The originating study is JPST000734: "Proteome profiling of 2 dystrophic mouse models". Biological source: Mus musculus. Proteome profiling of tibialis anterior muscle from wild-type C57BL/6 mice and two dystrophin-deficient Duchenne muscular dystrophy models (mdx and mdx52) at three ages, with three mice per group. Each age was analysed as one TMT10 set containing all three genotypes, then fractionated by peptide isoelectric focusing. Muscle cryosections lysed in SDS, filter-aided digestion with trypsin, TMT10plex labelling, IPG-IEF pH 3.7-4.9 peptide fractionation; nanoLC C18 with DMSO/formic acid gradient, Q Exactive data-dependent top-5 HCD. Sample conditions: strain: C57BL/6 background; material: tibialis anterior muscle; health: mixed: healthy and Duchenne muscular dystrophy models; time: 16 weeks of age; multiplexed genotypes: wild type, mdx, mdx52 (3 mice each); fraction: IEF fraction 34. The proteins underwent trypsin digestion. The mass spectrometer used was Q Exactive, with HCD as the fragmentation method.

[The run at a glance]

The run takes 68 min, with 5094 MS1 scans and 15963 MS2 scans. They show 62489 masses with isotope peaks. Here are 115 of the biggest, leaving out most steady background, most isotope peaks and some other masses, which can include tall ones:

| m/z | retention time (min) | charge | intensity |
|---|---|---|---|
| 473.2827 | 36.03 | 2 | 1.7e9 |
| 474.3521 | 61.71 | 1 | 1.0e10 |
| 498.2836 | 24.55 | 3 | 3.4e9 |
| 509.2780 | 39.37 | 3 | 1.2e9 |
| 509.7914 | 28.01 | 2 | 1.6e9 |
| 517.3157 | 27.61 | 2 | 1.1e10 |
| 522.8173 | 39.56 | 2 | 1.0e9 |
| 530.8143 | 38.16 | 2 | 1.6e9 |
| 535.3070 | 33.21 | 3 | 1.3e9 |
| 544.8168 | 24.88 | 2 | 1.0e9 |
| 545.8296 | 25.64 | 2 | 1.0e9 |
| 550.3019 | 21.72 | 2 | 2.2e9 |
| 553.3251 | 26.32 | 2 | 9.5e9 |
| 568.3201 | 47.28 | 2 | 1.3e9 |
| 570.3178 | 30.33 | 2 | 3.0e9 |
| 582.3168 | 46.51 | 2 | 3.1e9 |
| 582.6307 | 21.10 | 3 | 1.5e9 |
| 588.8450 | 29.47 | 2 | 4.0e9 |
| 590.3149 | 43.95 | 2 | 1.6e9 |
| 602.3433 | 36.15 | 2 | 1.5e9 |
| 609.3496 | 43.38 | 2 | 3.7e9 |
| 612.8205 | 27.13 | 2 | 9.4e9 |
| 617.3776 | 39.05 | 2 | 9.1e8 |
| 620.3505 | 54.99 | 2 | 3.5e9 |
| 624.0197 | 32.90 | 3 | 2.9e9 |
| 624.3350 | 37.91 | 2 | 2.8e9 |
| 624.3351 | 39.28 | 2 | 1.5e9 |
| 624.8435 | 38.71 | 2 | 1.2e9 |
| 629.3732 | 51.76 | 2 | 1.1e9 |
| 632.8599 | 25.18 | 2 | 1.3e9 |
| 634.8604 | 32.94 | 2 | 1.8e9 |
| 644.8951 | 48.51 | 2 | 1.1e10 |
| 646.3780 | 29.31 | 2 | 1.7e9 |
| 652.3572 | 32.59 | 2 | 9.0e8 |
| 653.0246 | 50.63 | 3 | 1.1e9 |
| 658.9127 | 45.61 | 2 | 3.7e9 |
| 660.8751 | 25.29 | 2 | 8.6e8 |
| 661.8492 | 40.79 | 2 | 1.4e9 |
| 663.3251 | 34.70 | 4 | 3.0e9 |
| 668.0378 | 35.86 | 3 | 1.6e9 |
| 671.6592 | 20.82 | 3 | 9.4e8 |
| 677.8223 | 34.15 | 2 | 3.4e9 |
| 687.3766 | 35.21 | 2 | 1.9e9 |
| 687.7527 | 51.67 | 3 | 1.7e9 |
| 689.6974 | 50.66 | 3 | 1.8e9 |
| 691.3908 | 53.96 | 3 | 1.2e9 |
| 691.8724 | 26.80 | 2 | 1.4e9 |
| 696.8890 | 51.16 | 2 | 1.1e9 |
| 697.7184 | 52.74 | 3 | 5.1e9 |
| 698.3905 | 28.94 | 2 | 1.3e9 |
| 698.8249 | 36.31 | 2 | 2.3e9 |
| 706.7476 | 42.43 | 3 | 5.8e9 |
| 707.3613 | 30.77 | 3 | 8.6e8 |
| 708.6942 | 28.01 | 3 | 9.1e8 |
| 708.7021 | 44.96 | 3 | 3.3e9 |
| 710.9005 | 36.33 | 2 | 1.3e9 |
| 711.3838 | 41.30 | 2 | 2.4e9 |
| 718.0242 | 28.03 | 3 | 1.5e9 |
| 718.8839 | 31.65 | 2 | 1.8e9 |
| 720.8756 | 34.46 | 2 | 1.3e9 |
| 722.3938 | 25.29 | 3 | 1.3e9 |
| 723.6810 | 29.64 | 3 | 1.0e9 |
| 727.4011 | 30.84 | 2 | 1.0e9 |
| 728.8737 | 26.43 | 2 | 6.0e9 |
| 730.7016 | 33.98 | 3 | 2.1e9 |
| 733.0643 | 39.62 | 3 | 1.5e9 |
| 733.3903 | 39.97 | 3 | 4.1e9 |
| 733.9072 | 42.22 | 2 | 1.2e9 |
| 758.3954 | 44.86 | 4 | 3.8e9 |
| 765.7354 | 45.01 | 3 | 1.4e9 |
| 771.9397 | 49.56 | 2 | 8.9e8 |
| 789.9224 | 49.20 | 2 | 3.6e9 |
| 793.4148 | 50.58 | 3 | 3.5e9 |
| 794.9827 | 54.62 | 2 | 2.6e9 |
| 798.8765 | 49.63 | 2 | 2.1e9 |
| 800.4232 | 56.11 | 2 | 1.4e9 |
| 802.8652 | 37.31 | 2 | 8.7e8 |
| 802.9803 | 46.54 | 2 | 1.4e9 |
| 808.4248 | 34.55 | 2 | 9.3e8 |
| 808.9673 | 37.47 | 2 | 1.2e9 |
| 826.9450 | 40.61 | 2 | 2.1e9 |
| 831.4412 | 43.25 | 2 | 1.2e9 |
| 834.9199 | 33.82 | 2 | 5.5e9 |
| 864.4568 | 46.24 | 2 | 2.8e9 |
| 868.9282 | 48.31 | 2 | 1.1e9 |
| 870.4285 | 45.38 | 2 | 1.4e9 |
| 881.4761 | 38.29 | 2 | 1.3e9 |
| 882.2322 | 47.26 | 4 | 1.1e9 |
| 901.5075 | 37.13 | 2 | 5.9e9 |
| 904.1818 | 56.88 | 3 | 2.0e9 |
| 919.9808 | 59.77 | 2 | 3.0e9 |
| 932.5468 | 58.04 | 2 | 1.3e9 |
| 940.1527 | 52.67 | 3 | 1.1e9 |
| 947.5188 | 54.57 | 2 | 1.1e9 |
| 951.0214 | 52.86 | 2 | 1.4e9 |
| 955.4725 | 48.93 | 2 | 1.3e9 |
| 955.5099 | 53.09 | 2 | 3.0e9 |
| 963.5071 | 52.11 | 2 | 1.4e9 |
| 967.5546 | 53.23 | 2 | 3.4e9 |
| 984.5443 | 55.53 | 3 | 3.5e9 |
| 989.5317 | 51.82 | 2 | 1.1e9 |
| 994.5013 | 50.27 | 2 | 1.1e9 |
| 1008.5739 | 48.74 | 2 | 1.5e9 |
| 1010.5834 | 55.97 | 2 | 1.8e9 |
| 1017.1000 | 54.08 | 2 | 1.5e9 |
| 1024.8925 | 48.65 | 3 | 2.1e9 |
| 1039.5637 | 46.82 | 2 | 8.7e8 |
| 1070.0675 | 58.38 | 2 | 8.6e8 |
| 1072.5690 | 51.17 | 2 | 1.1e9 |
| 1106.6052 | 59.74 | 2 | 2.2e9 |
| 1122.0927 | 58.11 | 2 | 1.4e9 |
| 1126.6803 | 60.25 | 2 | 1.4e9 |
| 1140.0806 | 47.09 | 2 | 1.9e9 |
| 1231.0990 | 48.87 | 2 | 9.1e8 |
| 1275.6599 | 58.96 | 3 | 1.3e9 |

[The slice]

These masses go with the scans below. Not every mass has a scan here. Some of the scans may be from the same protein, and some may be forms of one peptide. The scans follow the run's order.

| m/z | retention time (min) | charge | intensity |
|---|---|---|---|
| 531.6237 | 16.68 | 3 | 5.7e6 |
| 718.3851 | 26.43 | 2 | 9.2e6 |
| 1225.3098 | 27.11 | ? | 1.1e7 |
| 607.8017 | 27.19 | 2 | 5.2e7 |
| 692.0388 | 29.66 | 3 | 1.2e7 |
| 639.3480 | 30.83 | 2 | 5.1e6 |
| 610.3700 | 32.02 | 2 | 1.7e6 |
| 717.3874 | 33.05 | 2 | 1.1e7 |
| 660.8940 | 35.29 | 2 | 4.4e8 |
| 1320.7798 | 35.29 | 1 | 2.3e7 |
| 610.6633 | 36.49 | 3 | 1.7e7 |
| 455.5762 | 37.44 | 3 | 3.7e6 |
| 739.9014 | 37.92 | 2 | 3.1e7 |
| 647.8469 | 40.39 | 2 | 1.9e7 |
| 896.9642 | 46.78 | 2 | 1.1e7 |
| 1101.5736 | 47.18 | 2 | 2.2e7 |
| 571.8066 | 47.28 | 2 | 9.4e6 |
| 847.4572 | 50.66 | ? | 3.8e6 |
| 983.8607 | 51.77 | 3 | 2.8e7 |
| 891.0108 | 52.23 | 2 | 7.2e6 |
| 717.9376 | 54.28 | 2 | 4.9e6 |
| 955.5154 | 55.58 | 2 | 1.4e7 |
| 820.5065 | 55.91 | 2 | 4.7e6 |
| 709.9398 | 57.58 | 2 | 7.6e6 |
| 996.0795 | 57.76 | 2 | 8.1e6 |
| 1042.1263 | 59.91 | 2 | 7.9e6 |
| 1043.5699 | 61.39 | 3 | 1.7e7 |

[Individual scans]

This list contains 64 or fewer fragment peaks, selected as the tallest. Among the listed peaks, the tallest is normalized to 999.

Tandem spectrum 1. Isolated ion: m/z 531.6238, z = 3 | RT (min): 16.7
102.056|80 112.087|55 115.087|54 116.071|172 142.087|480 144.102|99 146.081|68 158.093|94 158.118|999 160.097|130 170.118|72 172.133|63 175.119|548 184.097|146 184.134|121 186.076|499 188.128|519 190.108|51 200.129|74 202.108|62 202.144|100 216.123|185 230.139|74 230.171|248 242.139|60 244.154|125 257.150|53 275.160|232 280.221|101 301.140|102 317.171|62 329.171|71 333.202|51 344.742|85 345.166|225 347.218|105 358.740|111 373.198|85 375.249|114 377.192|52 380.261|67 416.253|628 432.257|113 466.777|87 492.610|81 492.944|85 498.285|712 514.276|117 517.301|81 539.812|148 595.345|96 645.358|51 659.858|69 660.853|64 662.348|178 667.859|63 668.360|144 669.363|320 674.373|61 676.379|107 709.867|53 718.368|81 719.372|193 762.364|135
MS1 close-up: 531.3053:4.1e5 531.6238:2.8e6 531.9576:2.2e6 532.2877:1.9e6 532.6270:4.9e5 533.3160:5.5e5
Marked peaks: 175.12 is y1 +R; 762.36 is y5; 358.74 is b2 2+ +[TMT6plex]-K[TMT6plex]E; 416.25 is b3 2+ +D; 466.78 is b4 2+ +T; 645.36 is b6 2+ +EK[Succinyl]; 158.09 is y1-NH3; 102.06 is imm(E); 112.09 is imm(R-NH3); 230.17 is intact tag
Best hit: [TMT6plex]-K[TMT6plex]EDTEK[Succinyl]ER - possible

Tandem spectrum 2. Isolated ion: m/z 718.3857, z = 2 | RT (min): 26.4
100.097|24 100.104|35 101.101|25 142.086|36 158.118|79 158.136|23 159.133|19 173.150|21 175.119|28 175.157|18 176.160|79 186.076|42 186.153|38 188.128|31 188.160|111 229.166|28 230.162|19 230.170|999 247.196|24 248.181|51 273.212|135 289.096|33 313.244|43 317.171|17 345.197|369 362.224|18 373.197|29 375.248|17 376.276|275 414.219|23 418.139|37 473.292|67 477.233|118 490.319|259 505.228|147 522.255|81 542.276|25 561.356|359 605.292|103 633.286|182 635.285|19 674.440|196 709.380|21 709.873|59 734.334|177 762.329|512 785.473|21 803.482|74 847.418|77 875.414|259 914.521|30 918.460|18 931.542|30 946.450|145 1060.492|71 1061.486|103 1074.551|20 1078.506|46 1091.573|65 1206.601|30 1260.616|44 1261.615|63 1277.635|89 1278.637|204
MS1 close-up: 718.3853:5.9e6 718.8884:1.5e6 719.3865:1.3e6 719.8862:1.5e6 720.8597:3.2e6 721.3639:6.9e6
Marked peaks: 376.28 is y1 +K[TMT6plex]; 490.32 is y2 +N; 561.36 is y3 +A; 674.44 is y4 +I; 803.48 is y5 +E; 931.54 is y6 +Q; 1091.57 is y7 +C[Carbamidomethyl]; 345.20 is b1 +[TMT6plex]-D; 505.23 is b2 +C[Carbamidomethyl]; 633.29 is b3 +Q; 762.33 is b4 +E; 875.41 is b5 +I; 946.45 is b6 +A; 1060.49 is b7 +N; 473.29 is y2-NH3; 785.47 is y5-H2O; 914.52 is y6-NH3; 1074.55 is y7-NH3; 477.23 is a2; 605.29 is a3; 734.33 is a4; 847.42 is a5; 918.46 is a6; 709.38 is p-H2O 2+; 709.87 is p-NH3 2+; 289.10 is C[Carbamidomethyl]Q internal; 418.14 is C[Carbamidomethyl]QE internal; 230.17 is intact tag
Best hit: [TMT6plex]-DC[Carbamidomethyl]QEIANK[TMT6plex] - confident

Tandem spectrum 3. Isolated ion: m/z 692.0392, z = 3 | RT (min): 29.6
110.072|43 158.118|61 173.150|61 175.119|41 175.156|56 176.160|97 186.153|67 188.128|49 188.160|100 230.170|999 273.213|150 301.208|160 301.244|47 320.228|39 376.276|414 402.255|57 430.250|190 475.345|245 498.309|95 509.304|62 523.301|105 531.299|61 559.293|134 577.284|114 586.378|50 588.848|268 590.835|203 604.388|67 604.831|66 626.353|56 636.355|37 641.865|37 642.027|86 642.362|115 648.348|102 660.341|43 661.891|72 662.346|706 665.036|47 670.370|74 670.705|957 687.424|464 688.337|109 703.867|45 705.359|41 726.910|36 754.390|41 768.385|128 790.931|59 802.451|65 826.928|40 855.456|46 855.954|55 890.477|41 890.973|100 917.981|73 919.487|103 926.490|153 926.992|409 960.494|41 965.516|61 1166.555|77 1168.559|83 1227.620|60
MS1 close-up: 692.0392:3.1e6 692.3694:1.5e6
Marked peaks: 376.28 is y1 +K[TMT6plex]; 475.35 is y2 +V; 604.39 is y3 +E; 301.21 is b1 +[TMT6plex]-A; 430.25 is b2 +E; 559.29 is b3 +E; 688.34 is b4 +E; 523.30 is b5 2+ +K[TMT6plex]; 604.83 is b6 2+ +Y; 662.35 is b7 2+ +D; 586.38 is y3-H2O; 687.42 is y4-CH4SO; 802.45 is y5-CH4SO; 965.52 is y6-CH4SO; 273.21 is a1; 402.26 is a2; 531.30 is a3; 660.34 is a4; 670.71 is p-CH4SO 3+; 636.36 is K[TMT6plex]YD internal; 230.17 is intact tag
Best hit: [TMT6plex]-AEEEK[TMT6plex]YDM[Oxidation]EVK[TMT6plex] - confident

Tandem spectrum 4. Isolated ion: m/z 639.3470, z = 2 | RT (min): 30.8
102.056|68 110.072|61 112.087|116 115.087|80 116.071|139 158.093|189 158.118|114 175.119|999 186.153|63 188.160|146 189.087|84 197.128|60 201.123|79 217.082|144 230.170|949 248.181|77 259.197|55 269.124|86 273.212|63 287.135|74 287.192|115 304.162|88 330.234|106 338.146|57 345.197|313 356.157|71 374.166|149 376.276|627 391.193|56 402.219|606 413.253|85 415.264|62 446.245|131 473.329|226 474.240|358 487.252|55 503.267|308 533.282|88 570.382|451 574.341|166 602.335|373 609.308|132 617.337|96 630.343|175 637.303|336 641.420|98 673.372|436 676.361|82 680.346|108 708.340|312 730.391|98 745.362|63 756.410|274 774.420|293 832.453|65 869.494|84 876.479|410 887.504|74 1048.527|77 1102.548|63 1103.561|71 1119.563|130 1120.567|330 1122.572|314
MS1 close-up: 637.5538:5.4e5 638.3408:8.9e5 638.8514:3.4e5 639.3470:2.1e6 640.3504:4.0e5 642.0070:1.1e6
Marked peaks: 175.12 is y1 +R; 304.16 is y2 +E; 391.19 is y3 +S; 676.36 is y6 +ATL; 876.48 is y8 +TV; 287.19 is b1 +[TMT6plex]-G; 402.22 is b2 +D; 503.27 is b3 +T; 602.34 is b4 +V; 673.37 is b5 +A; 774.42 is b6 +T; 887.50 is b7 +L; 158.09 is y1-NH3; 287.14 is y2-NH3; 374.17 is y3-NH3; 487.25 is y4-NH3; 756.41 is b6-H2O; 869.49 is b7-H2O; 259.20 is a1; 574.34 is a4; 630.34 is p-H2O 2+; 189.09 is DT-CO internal; 201.12 is TV internal; 217.08 is DT internal; 102.06 is imm(E); 112.09 is imm(R-NH3); 230.17 is intact tag
Best hit: [TMT6plex]-GDTVATLSER - confident

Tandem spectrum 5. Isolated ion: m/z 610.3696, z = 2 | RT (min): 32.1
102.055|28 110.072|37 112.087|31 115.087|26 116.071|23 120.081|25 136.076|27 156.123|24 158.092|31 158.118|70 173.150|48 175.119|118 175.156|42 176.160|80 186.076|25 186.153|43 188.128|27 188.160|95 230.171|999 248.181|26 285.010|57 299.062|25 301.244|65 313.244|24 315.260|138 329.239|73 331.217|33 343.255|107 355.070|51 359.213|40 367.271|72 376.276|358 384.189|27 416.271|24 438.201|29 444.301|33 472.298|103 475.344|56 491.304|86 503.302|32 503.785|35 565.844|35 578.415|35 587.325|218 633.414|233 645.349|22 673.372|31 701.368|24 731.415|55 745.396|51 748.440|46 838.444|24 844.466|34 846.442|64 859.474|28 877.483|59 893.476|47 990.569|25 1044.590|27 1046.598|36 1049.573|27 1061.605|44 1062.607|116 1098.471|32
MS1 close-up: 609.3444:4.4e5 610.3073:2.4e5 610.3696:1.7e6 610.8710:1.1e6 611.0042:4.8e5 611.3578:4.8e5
Marked peaks: 376.28 is y1 +K[TMT6plex]; 475.34 is y2 +V; 633.41 is y4 +GT; 748.44 is y5 +D; 877.48 is y6 +E; 343.26 is b1 +[TMT6plex]-I; 472.30 is b2 +E; 587.33 is b3 +D; 745.40 is b5 +GT; 844.47 is b6 +V; 731.42 is y5-NH3; 859.47 is y6-H2O; 315.26 is a1; 444.30 is a2; 102.06 is imm(E); 230.17 is intact tag
Best hit: [TMT6plex]-IEDGTVK[TMT6plex] - possible; or [TMT6plex]-LEDTGVK[TMT6plex] - possible

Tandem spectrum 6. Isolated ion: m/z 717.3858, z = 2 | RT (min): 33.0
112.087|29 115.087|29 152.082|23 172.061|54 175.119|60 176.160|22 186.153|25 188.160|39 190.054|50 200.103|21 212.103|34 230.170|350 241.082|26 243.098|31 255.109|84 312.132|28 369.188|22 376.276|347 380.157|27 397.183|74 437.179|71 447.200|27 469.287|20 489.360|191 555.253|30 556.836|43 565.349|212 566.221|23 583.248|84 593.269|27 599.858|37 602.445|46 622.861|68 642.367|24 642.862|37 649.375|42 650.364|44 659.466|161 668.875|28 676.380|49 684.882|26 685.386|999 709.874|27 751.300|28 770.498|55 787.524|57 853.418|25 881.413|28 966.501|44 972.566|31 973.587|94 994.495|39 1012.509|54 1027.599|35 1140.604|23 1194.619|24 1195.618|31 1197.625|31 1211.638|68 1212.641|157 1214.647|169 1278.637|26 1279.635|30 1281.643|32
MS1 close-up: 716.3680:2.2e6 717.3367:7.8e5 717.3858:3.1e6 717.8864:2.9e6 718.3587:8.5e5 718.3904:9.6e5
Marked peaks: 376.28 is y1 +K[TMT6plex]; 489.36 is y2 +L; 602.45 is y3 +L; 659.47 is y4 +G; 787.52 is y5 +Q; 973.59 is y7 +GE; 565.35 is y8 2+ +R; 622.86 is y9 2+ +D; 190.05 is b1 +[Acetyl]-M[Oxidation]; 770.50 is y5-NH3; 556.84 is y8-NH3 2+; 241.08 is b2-CH4SO; 397.18 is b3-CH4SO; 583.25 is b5-CH4SO; 881.41 is b8-CH4SO; 994.50 is b9-CH4SO; 685.39 is p-CH4SO 2+; 112.09 is imm(R-NH3); 230.17 is intact tag
Best hit: [Acetyl]-M[Oxidation]DRGEQGLLK[TMT6plex] - confident

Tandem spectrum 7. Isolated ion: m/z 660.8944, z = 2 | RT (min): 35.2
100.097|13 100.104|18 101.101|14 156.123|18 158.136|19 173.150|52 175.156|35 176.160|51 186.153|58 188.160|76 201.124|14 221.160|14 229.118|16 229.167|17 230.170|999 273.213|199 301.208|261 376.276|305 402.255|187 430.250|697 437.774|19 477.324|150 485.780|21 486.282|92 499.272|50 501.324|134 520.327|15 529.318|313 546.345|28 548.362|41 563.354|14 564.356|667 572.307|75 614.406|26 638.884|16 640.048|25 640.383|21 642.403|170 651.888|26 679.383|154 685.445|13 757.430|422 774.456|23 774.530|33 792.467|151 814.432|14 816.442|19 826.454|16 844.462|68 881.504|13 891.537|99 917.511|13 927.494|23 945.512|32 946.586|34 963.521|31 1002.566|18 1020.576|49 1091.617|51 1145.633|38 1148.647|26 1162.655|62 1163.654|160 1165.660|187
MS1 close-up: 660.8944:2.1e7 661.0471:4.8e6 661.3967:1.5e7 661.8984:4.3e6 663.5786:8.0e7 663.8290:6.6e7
Marked peaks: 376.28 is y1 +K[TMT6plex]; 477.32 is y2 +T; 564.36 is y3 +S; 679.38 is y4 +D; 792.47 is y5 +L; 891.54 is y6 +V; 1020.58 is y7 +E; 301.21 is b1 +[TMT6plex]-A; 430.25 is b2 +E; 529.32 is b3 +V; 642.40 is b4 +L; 757.43 is b5 +D; 844.46 is b6 +S; 945.51 is b7 +T; 546.35 is y3-H2O; 774.46 is y5-H2O; 1002.57 is y7-H2O; 826.45 is b6-H2O; 927.49 is b7-H2O; 273.21 is a1; 402.26 is a2; 501.32 is a3; 614.41 is a4; 917.51 is a7; 651.89 is p-H2O 2+; 201.12 is EV-CO internal; 229.12 is EV internal; 230.17 is intact tag
Best hit: [TMT6plex]-AEVLDSTK[TMT6plex] - confident

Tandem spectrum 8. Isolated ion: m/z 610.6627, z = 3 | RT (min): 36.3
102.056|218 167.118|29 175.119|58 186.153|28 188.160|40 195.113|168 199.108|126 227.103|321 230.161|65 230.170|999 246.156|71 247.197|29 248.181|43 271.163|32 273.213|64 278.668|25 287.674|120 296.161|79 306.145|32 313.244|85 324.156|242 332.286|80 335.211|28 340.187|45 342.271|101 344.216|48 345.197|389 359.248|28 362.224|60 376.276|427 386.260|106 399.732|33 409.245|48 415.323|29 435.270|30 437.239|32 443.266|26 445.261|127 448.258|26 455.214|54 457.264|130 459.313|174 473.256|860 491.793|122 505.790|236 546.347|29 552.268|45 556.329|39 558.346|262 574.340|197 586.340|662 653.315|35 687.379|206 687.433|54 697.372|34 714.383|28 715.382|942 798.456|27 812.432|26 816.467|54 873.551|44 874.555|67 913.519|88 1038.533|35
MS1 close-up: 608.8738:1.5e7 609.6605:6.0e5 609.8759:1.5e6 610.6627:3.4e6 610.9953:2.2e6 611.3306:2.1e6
Marked peaks: no assignments
Best hit: no confident match

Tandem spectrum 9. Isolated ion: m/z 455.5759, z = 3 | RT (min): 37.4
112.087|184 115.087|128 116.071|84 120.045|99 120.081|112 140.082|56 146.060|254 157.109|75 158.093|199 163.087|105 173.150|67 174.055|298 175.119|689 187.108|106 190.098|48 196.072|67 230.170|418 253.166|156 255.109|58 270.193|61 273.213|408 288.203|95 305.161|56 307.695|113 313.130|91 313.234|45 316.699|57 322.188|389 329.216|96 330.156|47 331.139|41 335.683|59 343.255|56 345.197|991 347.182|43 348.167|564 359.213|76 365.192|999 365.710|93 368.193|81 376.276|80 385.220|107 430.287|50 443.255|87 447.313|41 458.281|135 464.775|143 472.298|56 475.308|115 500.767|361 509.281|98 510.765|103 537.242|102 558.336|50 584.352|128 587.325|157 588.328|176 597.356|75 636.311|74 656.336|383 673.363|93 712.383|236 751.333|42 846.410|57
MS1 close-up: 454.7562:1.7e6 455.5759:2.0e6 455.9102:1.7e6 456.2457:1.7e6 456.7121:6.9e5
Marked peaks: 175.12 is y1 +R; 365.19 is y2 +W[Trp->Kynurenin]; 537.24 is y4 +GD; 636.31 is y5 +V; 751.33 is y6 +D; 510.77 is y8 2+ +LR; 345.20 is b1 +[TMT6plex]-D; 458.28 is b2 +L; 307.70 is b3 2+ +R; 443.26 is b6 2+ +DVG; 500.77 is b7 2+ +D; 157.11 is y1-H2O; 158.09 is y1-NH3; 347.18 is y2-H2O; 348.17 is y2-NH3; 597.36 is b3-NH3; 712.38 is b4-NH3; 430.29 is a2; 270.19 is LR internal; 385.22 is LRD internal; 112.09 is imm(R-NH3); 230.17 is intact tag
Best hit: [TMT6plex]-DLRDVGDW[Trp->Kynurenin]R - probable

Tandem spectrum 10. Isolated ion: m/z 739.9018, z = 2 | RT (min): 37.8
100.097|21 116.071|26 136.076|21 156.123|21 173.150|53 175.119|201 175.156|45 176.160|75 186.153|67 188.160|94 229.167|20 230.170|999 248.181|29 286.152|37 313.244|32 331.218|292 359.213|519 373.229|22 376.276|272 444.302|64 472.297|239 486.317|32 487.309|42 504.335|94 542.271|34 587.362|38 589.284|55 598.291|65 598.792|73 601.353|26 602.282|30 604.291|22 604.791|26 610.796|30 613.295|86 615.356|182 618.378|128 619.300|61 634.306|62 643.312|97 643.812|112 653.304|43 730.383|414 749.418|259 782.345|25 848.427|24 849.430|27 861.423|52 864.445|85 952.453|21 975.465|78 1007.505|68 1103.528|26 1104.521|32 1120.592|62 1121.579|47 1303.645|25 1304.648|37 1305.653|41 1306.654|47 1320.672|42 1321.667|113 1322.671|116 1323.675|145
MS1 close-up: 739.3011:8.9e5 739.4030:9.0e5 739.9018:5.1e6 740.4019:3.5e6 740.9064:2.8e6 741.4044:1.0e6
Marked peaks: 376.28 is y1 +K[TMT6plex]; 504.34 is y2 +Q; 618.38 is y3 +N; 749.42 is y4 +M; 864.45 is y5 +D; 1007.51 is y6 +E[Methyl]; 1120.59 is y7 +L; 359.21 is b1 +[TMT6plex]-E; 472.30 is b2 +L; 615.36 is b3 +E[Methyl]; 730.38 is b4 +D; 861.42 is b5 +M; 975.47 is b6 +N; 1103.53 is b7 +Q; 487.31 is y2-NH3; 601.35 is y3-NH3; 331.22 is a1; 444.30 is a2; 587.36 is a3; 230.17 is intact tag
Best hit: [TMT6plex]-ELE[Methyl]DMNQK[TMT6plex] - probable

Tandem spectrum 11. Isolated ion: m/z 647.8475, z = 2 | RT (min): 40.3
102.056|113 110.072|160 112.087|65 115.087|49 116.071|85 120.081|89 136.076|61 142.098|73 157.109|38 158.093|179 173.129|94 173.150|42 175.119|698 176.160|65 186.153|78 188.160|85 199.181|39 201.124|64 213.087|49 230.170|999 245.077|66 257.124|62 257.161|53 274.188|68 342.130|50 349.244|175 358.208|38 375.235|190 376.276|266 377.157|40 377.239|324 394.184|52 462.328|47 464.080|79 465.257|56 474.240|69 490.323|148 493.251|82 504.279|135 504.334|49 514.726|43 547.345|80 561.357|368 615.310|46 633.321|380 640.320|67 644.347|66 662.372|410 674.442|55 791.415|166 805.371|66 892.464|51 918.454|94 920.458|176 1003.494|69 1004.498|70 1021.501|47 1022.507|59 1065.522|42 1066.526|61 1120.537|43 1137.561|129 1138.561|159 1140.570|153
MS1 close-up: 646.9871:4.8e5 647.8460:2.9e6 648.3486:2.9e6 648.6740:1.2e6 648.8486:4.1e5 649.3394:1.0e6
Marked peaks: 175.12 is y1 +R; 274.19 is y2 +V; 375.24 is y3 +T; 504.28 is y4 +E; 633.32 is y5 +E; 805.37 is y7 +GD; 918.45 is y8 +L; 377.24 is b1 +[TMT6plex]-F; 490.32 is b2 +L; 547.35 is b3 +G; 662.37 is b4 +D; 791.42 is b5 +E; 920.46 is b6 +E; 1021.50 is b7 +T; 157.11 is y1-H2O; 158.09 is y1-NH3; 257.16 is y2-NH3; 358.21 is y3-NH3; 615.31 is y5-H2O; 394.18 is y7-H2O 2+; 1003.49 is b7-H2O; 349.24 is a1; 462.33 is a2; 892.46 is a6; 173.13 is TV-CO internal; 201.12 is TV internal; 245.08 is DE internal; 102.06 is imm(E); 112.09 is imm(R-NH3); 120.08 is imm(F); 230.17 is intact tag; 1004.50 is b7-H2O M+1; 1022.51 is b7 M+1
Best hit: [TMT6plex]-FLGDEETVR - confident

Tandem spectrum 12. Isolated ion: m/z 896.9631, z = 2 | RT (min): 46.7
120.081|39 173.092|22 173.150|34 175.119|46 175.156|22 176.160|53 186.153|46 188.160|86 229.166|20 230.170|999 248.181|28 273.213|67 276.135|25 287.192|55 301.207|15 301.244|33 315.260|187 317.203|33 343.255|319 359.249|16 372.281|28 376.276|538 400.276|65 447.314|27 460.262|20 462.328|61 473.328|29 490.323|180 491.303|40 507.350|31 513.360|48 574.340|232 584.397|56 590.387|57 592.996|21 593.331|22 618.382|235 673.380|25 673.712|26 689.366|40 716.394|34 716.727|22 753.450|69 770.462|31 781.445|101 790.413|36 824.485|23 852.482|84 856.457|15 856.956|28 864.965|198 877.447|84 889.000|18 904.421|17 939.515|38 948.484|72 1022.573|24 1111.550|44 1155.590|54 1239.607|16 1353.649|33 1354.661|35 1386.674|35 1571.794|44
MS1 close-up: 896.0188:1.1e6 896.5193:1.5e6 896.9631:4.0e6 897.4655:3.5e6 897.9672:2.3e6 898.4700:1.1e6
Marked peaks: 376.28 is y1 +K[TMT6plex]; 491.30 is y2 +D; 343.26 is b1 +[TMT6plex]-L; 490.32 is b2 +F; 618.38 is b3 +Q; 781.45 is b4 +Y; 852.48 is b5 +A; 939.52 is b6 +S; 1155.59 is b8 +TD; 359.25 is y1-NH3; 574.34 is y3-CH4SO; 689.37 is y4-CH4SO; 790.41 is y5-CH4SO; 877.45 is y6-CH4SO; 948.48 is y7-CH4SO; 1111.55 is y8-CH4SO; 1239.61 is y9-CH4SO; 1386.67 is y10-CH4SO; 1353.65 is b10-CH4SO; 315.26 is a1; 462.33 is a2; 590.39 is a3; 753.45 is a4; 824.49 is a5; 864.97 is p-CH4SO 2+; 120.08 is imm(F); 230.17 is intact tag; 1354.66 is b10-CH4SO M+1
Best hit: [TMT6plex]-LFQYASTDM[Oxidation]DK[TMT6plex] - confident

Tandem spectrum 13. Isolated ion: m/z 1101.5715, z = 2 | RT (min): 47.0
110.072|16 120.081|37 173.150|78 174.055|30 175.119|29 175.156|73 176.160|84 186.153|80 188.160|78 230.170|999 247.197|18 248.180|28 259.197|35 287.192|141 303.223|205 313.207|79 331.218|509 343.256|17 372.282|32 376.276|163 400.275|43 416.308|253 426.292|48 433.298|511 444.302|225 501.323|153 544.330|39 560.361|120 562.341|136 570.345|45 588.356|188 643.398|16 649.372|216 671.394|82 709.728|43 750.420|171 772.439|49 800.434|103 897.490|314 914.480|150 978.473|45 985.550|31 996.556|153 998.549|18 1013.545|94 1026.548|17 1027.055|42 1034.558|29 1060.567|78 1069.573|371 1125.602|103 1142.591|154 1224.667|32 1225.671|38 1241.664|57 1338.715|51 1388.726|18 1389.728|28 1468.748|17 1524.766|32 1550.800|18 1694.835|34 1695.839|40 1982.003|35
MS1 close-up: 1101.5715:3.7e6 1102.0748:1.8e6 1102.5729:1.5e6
Marked peaks: 376.28 is y1 +K[TMT6plex]; 433.30 is y2 +G; 562.34 is y3 +E; 649.37 is y4 +S; 750.42 is y5 +T; 897.49 is y6 +F; 996.56 is y7 +V; 1125.60 is y8 +E; 1224.67 is y9 +V; 1338.72 is y10 +N; 331.22 is b1 +[TMT6plex]-T; 444.30 is b2 +I; 501.32 is b3 +G; 588.36 is b4 +S; 978.47 is b7 +M[Oxidation]EN; 544.33 is y3-H2O; 1550.80 is y12-CH4SO; 1694.84 is y14-CH4SO; 426.29 is b2-H2O; 570.35 is b4-H2O; 671.39 is b5-CH4SO; 800.43 is b6-CH4SO; 914.48 is b7-CH4SO; 1013.55 is b8-CH4SO; 1142.59 is b9-CH4SO; 1241.66 is b10-CH4SO; 1388.73 is b11-CH4SO; 303.22 is a1; 416.31 is a2; 560.36 is a4; 1069.57 is p-CH4SO 2+; 120.08 is imm(F); 230.17 is intact tag; 1225.67 is y9 M+1; 1389.73 is b11-CH4SO M+1; 1695.84 is y14-CH4SO M+1
Best hit: [TMT6plex]-TIGSM[Oxidation]ENVEVFTSEGK[TMT6plex] - confident

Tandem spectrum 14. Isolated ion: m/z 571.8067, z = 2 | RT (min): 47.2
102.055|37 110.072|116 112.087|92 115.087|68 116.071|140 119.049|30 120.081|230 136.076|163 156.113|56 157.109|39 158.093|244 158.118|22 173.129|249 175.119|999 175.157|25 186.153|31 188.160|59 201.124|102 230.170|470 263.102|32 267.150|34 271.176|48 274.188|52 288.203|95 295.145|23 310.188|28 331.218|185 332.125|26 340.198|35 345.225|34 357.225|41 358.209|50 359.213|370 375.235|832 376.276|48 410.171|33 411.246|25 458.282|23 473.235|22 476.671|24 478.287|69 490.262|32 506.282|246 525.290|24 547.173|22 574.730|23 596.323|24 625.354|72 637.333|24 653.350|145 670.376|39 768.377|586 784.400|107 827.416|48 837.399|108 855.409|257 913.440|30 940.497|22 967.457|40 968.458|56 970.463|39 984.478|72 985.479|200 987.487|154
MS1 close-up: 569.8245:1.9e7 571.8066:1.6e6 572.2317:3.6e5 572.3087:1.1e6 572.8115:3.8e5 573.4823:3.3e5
Marked peaks: 175.12 is y1 +R; 288.20 is y2 +I; 375.24 is y3 +S; 490.26 is y4 +D; 637.33 is y5 +F; 784.40 is y6 +F; 359.21 is b1 +[TMT6plex]-E; 506.28 is b2 +F; 653.35 is b3 +F; 768.38 is b4 +D; 855.41 is b5 +S; 157.11 is y1-H2O; 158.09 is y1-NH3; 271.18 is y2-NH3; 357.23 is y3-H2O; 358.21 is y3-NH3; 473.24 is y4-NH3; 837.40 is b5-H2O; 331.22 is a1; 478.29 is a2; 625.35 is a3; 827.42 is a5; 173.13 is SI-CO internal; 201.12 is SI internal; 263.10 is FD internal; 267.15 is FF-CO internal; 295.15 is FF internal; 410.17 is FFD internal; 102.06 is imm(E); 112.09 is imm(R-NH3); 120.08 is imm(F); 230.17 is intact tag
Best hit: [TMT6plex]-EFFDSIR - confident

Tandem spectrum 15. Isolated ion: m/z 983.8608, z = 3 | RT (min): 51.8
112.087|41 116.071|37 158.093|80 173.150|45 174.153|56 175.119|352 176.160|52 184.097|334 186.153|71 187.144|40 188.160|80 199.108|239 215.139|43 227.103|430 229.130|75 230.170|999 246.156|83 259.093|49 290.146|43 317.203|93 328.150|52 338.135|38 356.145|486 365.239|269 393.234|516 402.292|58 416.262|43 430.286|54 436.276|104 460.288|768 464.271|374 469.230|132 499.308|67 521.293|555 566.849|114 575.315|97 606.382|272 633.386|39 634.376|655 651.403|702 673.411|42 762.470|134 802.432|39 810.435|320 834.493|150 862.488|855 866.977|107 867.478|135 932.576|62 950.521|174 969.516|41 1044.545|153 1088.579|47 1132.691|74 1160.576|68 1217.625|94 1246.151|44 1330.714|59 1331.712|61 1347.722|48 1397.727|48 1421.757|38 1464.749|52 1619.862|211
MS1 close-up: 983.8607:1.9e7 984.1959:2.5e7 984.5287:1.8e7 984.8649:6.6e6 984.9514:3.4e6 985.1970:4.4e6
Marked peaks: 175.12 is y1 +R; 246.16 is y2 +A; 460.29 is y4 +TI; 575.32 is y5 +D; 932.58 is y6 +K[TMT6plex]; 1132.69 is y8 +SL; 566.85 is y8 2+; 1421.76 is y10 +C[Carbamidomethyl]E; 1619.86 is y12 +PT; 810.44 is y12 2+; 866.98 is y13 2+ +L; 1044.55 is y16 2+ +PEE; 393.23 is b1 +[TMT6plex]-Y; 464.27 is b2 +A; 521.29 is b3 +G; 634.38 is b4 +L; 862.49 is b5 +K[Succinyl]; 1088.58 is b7 +PE; 1217.63 is b8 +E; 1330.71 is b9 +L; 158.09 is y1-NH3; 229.13 is y2-NH3; 365.24 is a1; 436.28 is a2; 606.38 is a4; 834.49 is a5; 187.14 is TI-CO internal; 199.11 is PT internal; 215.14 is TI internal; 227.10 is PE internal; 259.09 is EE internal; 338.14 is PEE-H2O internal; 356.15 is PEE internal; 469.23 is PEEL internal; 673.41 is SLK[TMT6plex]D internal; 112.09 is imm(R-NH3); 230.17 is intact tag; 867.48 is y13 2+ M+1; 1331.71 is b9 M+1
Best hit: [TMT6plex]-YAGLK[Succinyl]PEELPTC[Carbamidomethyl]ESLK[TMT6plex]DTIAR - probable

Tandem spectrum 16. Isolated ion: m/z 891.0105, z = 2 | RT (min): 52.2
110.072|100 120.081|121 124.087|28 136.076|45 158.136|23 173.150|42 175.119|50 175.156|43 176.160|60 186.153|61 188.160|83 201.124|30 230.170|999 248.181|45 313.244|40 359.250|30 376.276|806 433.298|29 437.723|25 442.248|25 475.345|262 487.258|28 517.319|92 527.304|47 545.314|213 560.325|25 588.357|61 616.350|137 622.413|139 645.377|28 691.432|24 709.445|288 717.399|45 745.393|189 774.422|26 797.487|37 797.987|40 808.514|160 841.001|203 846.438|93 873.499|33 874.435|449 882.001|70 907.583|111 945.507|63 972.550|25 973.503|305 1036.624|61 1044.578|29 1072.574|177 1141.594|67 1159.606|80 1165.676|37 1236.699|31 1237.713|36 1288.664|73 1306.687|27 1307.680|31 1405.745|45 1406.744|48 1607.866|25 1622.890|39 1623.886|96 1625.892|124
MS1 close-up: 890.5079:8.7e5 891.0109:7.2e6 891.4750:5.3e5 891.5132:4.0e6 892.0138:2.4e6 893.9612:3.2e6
Marked peaks: 376.28 is y1 +K[TMT6plex]; 475.35 is y2 +V; 622.41 is y3 +F; 709.45 is y4 +S; 808.51 is y5 +V; 907.58 is y6 +V; 1036.62 is y7 +E; 1165.68 is y8 +E; 1236.70 is y9 +A; 545.31 is b2 +[TMT6plex]-SK[Succinyl]; 616.35 is b3 +A; 745.39 is b4 +E; 874.44 is b5 +E; 437.72 is b5 2+; 973.50 is b6 +V; 487.26 is b6 2+; 1072.57 is b7 +V; 1159.61 is b8 +S; 1405.75 is b10 +FV; 359.25 is y1-NH3; 691.43 is y4-H2O; 527.30 is b2-H2O; 1141.59 is b8-H2O; 1288.66 is b9-H2O; 517.32 is a2; 588.36 is a3; 717.40 is a4; 846.44 is a5; 945.51 is a6; 1044.58 is a7; 882.00 is p-H2O 2+; 120.08 is imm(F); 230.17 is intact tag; 1237.71 is y9 M+1; 1406.74 is b10 M+1
Best hit: [TMT6plex]-SK[Succinyl]AEEVVSFVK[TMT6plex] - probable

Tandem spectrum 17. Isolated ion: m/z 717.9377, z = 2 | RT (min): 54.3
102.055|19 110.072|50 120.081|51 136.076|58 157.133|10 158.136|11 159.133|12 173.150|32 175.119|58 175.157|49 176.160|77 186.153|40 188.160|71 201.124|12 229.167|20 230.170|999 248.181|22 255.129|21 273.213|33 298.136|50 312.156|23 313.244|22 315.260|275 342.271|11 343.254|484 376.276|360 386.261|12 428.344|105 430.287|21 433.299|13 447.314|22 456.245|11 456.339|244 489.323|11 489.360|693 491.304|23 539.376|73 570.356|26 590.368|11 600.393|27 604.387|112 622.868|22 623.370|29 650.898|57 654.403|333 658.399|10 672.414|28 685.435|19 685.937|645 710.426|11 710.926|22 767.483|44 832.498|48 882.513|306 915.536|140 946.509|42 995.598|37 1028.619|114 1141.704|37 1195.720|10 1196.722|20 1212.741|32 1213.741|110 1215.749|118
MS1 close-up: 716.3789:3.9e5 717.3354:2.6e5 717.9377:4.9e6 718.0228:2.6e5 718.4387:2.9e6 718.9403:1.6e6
Marked peaks: 376.28 is y1 +K[TMT6plex]; 489.36 is y2 +L; 604.39 is y3 +D; 832.50 is y5 +DI; 343.25 is b1 +[TMT6plex]-L; 456.34 is b2 +L; 946.51 is b6; 915.54 is y6-CH4SO; 1028.62 is y7-CH4SO; 539.38 is b3-CH4SO; 654.40 is b4-CH4SO; 767.48 is b5-CH4SO; 882.51 is b6-CH4SO; 995.60 is b7-CH4SO; 315.26 is a1; 428.34 is a2; 685.94 is p-CH4SO 2+; 230.17 is intact tag
Best hit: [TMT6plex]-LLM[Oxidation]DIDLK[TMT6plex] - confident

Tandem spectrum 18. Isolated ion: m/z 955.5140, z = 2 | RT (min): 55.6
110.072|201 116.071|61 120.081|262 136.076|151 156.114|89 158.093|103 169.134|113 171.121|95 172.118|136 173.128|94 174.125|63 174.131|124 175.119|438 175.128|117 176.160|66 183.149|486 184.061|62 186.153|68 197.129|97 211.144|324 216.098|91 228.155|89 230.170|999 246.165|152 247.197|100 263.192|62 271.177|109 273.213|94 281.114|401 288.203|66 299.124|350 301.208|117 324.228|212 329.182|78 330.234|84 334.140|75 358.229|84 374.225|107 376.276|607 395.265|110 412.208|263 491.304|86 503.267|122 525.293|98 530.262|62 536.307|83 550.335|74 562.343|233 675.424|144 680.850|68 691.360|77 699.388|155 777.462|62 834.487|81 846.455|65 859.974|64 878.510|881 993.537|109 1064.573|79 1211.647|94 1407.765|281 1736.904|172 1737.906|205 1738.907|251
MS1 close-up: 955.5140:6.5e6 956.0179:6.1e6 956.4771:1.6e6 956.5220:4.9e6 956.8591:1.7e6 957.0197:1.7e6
Marked peaks: no assignments
Best hit: none found

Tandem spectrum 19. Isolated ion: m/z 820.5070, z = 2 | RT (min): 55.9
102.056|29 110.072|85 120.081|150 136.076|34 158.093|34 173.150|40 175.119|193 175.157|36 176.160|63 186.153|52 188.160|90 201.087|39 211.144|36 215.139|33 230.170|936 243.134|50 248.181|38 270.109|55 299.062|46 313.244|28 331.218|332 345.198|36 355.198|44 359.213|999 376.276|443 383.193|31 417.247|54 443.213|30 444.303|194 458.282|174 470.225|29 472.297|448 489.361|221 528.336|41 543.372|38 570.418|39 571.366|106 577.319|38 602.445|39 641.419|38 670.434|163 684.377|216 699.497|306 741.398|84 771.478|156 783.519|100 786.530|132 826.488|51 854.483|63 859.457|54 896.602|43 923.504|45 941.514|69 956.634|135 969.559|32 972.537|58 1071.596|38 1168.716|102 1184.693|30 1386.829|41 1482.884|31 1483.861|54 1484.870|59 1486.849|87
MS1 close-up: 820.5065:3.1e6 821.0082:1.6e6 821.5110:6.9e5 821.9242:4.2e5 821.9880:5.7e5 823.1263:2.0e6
Marked peaks: 376.28 is y1 +K[TMT6plex]; 489.36 is y2 +L; 602.45 is y3 +L; 699.50 is y4 +P; 786.53 is y5 +S; 956.63 is y7 +GL; 1168.72 is y9 +PD; 359.21 is b1 +[TMT6plex]-E; 472.30 is b2 +L; 684.38 is b4 +PD; 741.40 is b5 +G; 854.48 is b6 +L; 941.51 is b7 +S; 923.50 is b7-H2O; 331.22 is a1; 444.30 is a2; 826.49 is a6; 211.14 is LP internal; 270.11 is PDG internal; 355.20 is GLSP internal; 383.19 is LPDG internal; 470.23 is PDGLS internal; 102.06 is imm(E); 230.17 is intact tag
Best hit: [TMT6plex]-ELPDGLSPLLK[TMT6plex] - confident

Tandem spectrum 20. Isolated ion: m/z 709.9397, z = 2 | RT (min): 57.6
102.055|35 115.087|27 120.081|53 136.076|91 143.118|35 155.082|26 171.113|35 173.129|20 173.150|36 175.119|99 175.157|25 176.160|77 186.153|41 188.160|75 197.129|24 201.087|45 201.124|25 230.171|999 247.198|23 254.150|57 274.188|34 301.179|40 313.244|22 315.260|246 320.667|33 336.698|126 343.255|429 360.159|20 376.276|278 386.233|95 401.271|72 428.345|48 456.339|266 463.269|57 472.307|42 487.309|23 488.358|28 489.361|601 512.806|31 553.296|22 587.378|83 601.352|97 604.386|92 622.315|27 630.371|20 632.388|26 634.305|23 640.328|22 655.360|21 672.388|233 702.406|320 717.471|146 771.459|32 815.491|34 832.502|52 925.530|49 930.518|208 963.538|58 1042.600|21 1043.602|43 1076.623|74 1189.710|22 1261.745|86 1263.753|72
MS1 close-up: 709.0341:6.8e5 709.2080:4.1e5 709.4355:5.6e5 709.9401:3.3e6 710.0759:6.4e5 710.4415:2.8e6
Relative to scan 17, the neutral mass is about 16.00 Da lighter. Recurring here: scan 17's b1, b2, y1, y2, y3 and y5. Moved by the same mass: scan 17's b6 to 930.52.
Marked peaks: 376.28 is y1 +K[TMT6plex]; 489.36 is y2 +L; 604.39 is y3 +D; 717.47 is y4 +I; 832.50 is y5 +D; 963.54 is y6 +M; 1076.62 is y7 +L; 343.26 is b1 +[TMT6plex]-L; 456.34 is b2 +L; 587.38 is b3 +M; 702.41 is b4 +D; 815.49 is b5 +I; 930.52 is b6 +D; 1043.60 is b7 +L; 315.26 is a1; 428.35 is a2; 360.16 is LMD internal; 230.17 is intact tag
Best hit: [TMT6plex]-LLMDIDLK[TMT6plex] - confident

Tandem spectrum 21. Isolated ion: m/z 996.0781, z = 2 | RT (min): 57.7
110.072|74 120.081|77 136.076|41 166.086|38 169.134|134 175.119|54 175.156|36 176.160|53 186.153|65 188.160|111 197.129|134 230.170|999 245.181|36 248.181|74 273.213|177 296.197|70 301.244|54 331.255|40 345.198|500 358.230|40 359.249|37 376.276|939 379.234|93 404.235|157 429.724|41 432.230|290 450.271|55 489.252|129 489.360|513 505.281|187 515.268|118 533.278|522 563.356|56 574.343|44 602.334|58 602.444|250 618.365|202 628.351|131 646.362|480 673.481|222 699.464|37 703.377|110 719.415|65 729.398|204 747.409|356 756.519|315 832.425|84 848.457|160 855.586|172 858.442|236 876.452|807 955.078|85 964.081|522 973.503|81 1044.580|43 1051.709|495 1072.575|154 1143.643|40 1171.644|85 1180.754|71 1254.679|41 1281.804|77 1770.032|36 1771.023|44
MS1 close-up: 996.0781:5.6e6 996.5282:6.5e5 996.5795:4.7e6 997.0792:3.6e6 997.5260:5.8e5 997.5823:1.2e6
Marked peaks: 376.28 is y1 +K[TMT6plex]; 489.36 is y2 +L; 602.44 is y3 +L; 673.48 is y4 +A; 345.20 is b1 +[TMT6plex]-D; 432.23 is b2 +S; 533.28 is b3 +T; 646.36 is b4 +L; 747.41 is b5 +T; 876.45 is b6 +E; 973.50 is b7 +P; 1072.58 is b8 +V; 1171.64 is b9 +V; 359.25 is y1-NH3; 756.52 is y5-CH4SO; 855.59 is y6-CH4SO; 1051.71 is y8-CH4SO; 1180.75 is y9-CH4SO; 1281.80 is y10-CH4SO; 515.27 is b3-H2O; 628.35 is b4-H2O; 729.40 is b5-H2O; 858.44 is b6-H2O; 1254.68 is b10-CH4SO; 404.24 is a2; 505.28 is a3; 618.37 is a4; 719.42 is a5; 848.46 is a6; 1044.58 is a8; 1143.64 is a9; 964.08 is p-CH4SO 2+; 169.13 is PV-CO internal; 197.13 is PV internal; 296.20 is PVV internal; 230.17 is intact tag
Best hit: [TMT6plex]-DSTLTEPVVM[Oxidation]ALLK[TMT6plex] - confident

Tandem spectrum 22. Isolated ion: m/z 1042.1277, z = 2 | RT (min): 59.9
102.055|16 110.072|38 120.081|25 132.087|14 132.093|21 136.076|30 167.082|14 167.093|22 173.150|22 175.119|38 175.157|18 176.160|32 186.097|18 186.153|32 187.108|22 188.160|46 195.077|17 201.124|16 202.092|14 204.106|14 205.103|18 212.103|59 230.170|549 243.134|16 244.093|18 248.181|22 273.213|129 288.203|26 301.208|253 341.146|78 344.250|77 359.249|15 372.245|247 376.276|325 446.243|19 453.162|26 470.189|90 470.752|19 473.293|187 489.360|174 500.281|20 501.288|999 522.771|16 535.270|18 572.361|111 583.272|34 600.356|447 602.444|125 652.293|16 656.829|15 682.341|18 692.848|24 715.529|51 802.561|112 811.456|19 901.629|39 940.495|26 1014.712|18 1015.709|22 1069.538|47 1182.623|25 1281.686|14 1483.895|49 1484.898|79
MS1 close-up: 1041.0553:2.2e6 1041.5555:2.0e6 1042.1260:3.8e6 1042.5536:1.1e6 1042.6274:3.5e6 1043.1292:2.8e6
Marked peaks: 376.28 is y1 +K[TMT6plex]; 489.36 is y2 +L; 602.44 is y3 +L; 715.53 is y4 +L; 802.56 is y5 +S; 901.63 is y6 +V; 1014.71 is y7 +L; 1483.90 is y11; 301.21 is b1 +[TMT6plex]-A; 372.25 is b2 +A; 501.29 is b3 +E; 600.36 is b4 +V; 811.46 is b6 +PN; 940.50 is b7 +E; 1069.54 is b8 +E; 1182.62 is b9 +L; 1281.69 is b10 +V; 359.25 is y1-NH3; 273.21 is a1; 344.25 is a2; 473.29 is a3; 572.36 is a4; 187.11 is VS internal; 201.12 is SL internal; 212.10 is PN internal; 243.13 is EL internal; 244.09 is NE internal; 341.15 is PNE internal; 470.19 is PNEE internal; 583.27 is PNEEL internal; 682.34 is PNEELV internal; 102.06 is imm(E); 230.17 is intact tag; 1015.71 is y7 M+1; 1484.90 is y11 M+1
Best hit: [TMT6plex]-AAEVPNEELVSLLLK[TMT6plex] - confident

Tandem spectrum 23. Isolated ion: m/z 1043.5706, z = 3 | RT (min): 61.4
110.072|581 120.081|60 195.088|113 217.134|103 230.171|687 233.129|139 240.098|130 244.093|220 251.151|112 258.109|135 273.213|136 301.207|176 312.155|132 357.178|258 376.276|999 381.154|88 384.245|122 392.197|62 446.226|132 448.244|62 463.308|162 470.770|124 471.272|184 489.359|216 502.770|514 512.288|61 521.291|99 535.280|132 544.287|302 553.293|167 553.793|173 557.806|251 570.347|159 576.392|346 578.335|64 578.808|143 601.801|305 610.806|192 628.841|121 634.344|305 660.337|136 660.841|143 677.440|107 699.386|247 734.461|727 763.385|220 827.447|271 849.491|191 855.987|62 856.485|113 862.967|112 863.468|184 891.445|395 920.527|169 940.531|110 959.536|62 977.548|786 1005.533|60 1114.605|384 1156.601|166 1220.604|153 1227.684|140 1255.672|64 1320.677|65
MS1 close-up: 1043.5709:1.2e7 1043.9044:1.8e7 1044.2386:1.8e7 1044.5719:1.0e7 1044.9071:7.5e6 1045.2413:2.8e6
Marked peaks: 376.28 is y1 +K[TMT6plex]; 489.36 is y2 +I; 576.39 is y3 +S; 677.44 is y4 +T; 734.46 is y5 +G; 849.49 is y6 +D; 920.53 is y7 +A; 977.55 is y8 +G; 1114.61 is y9 +H; 557.81 is y9 2+; 1227.68 is y10 +L; 301.21 is b1 +[TMT6plex]-A; 448.24 is b2 +M[Oxidation]; 535.28 is b3 +S; 634.34 is b4 +V; 763.39 is b5 +E; 891.45 is b6 +Q; 1220.60 is b9 +LTD; 1320.68 is b23 2+; 959.54 is y8-H2O; 384.25 is b2-CH4SO; 570.35 is b4-CH4SO; 699.39 is b5-CH4SO; 827.45 is b6-CH4SO; 940.53 is b7-CH4SO; 1156.60 is b9-CH4SO; 1255.67 is b10-CH4SO; 273.21 is a1; 195.09 is HG internal; 240.10 is EQ-H2O internal; 244.09 is NE internal; 251.15 is LH internal; 258.11 is EQ internal; 357.18 is VEQ internal; 381.15 is HGAD internal; 110.07 is imm(H); 230.17 is intact tag
Best hit: [TMT6plex]-AM[Oxidation]SVEQLTDVLINEILHGADGTSIK[TMT6plex] - confident

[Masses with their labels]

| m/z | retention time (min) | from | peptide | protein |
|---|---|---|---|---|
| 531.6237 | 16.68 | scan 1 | [TMT6plex]-K[TMT6plex]EDTEK[Succinyl]ER (uncertain) | Tnni2 (or a close relative), if the peptide is right |
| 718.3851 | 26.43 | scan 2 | [TMT6plex]-DC[Carbamidomethyl]QEIANK[TMT6plex] | Fgg |
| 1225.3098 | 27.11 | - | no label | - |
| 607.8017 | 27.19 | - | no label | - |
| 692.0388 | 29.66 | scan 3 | [TMT6plex]-AEEEK[TMT6plex]YDM[Oxidation]EVK[TMT6plex] | Tnni2 |
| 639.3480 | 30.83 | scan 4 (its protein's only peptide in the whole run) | [TMT6plex]-GDTVATLSER | Gart (rests on one peptide) |
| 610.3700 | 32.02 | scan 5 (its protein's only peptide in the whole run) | [TMT6plex]-IEDGTVK[TMT6plex] (uncertain) | Akr1c18, if the peptide is right (rests on one peptide) |
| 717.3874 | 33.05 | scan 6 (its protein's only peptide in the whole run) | [Acetyl]-M[Oxidation]DRGEQGLLK[TMT6plex] | Tpd52 (or a close relative) (rests on one peptide) |
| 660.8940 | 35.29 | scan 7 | [TMT6plex]-AEVLDSTK[TMT6plex] | Uqcrfs1 |
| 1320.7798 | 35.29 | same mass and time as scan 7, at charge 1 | [TMT6plex]-AEVLDSTK[TMT6plex] | Uqcrfs1 |
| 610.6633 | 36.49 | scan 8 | no label | - |
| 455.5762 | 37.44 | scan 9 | [TMT6plex]-DLRDVGDW[Trp->Kynurenin]R | Tnni2 |
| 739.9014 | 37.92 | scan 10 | [TMT6plex]-ELE[Methyl]DMNQK[TMT6plex] | Tnni2 |
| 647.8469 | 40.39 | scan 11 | [TMT6plex]-FLGDEETVR | Pgam2 (or a close relative) |
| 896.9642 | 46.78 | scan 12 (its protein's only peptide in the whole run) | [TMT6plex]-LFQYASTDM[Oxidation]DK[TMT6plex] | Mef2a (or a close relative) (rests on one peptide) |
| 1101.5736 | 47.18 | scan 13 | [TMT6plex]-TIGSM[Oxidation]ENVEVFTSEGK[TMT6plex] | Smyd1 |
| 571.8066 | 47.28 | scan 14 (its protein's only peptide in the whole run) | [TMT6plex]-EFFDSIR | Lrrfip1 (or a close relative) (rests on one peptide) |
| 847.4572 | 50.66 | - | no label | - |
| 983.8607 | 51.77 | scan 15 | [TMT6plex]-YAGLK[Succinyl]PEELPTC[Carbamidomethyl]ESLK[TMT6plex]DTIAR | Pgam2 |
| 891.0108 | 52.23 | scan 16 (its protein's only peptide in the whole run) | [TMT6plex]-SK[Succinyl]AEEVVSFVK[TMT6plex] | Fundc2 (rests on one peptide) |
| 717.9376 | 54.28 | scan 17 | [TMT6plex]-LLM[Oxidation]DIDLK[TMT6plex] | Vps13c |
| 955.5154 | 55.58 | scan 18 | no label | - |
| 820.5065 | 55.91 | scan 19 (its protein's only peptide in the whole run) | [TMT6plex]-ELPDGLSPLLK[TMT6plex] | Cdc42ep2 (rests on one peptide) |
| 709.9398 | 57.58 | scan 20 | [TMT6plex]-LLMDIDLK[TMT6plex] | Vps13c |
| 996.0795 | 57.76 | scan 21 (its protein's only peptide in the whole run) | [TMT6plex]-DSTLTEPVVM[Oxidation]ALLK[TMT6plex] | Ppp2r5c (rests on one peptide) |
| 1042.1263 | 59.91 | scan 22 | [TMT6plex]-AAEVPNEELVSLLLK[TMT6plex] | Vps13c |
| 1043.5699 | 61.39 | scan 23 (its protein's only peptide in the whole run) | [TMT6plex]-AM[Oxidation]SVEQLTDVLINEILHGADGTSIK[TMT6plex] | Pter (rests on one peptide) |

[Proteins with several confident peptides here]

- Scans 3, 9 and 10: 3 peptides of Troponin I, fast skeletal muscle (Tnni2, P13412). These scans cover residues 75-85, 92-99 and 154-162 of its 182 residues. Scan 1 may belong here too.
- Scans 11 and 15: 2 peptides of Phosphoglycerate mutase 2 (Pgam2, O70250). These scans cover residues 142-162 and 232-240 of its 253 residues. 1 of the peptides could also come from a close relative.
- Scans 17, 20 and 22: 2 peptides of Intermembrane lipid transfer protein VPS13C (Vps13c, Q8BX70). These scans cover residues 899-913 and 1751-1758 of its 3748 residues.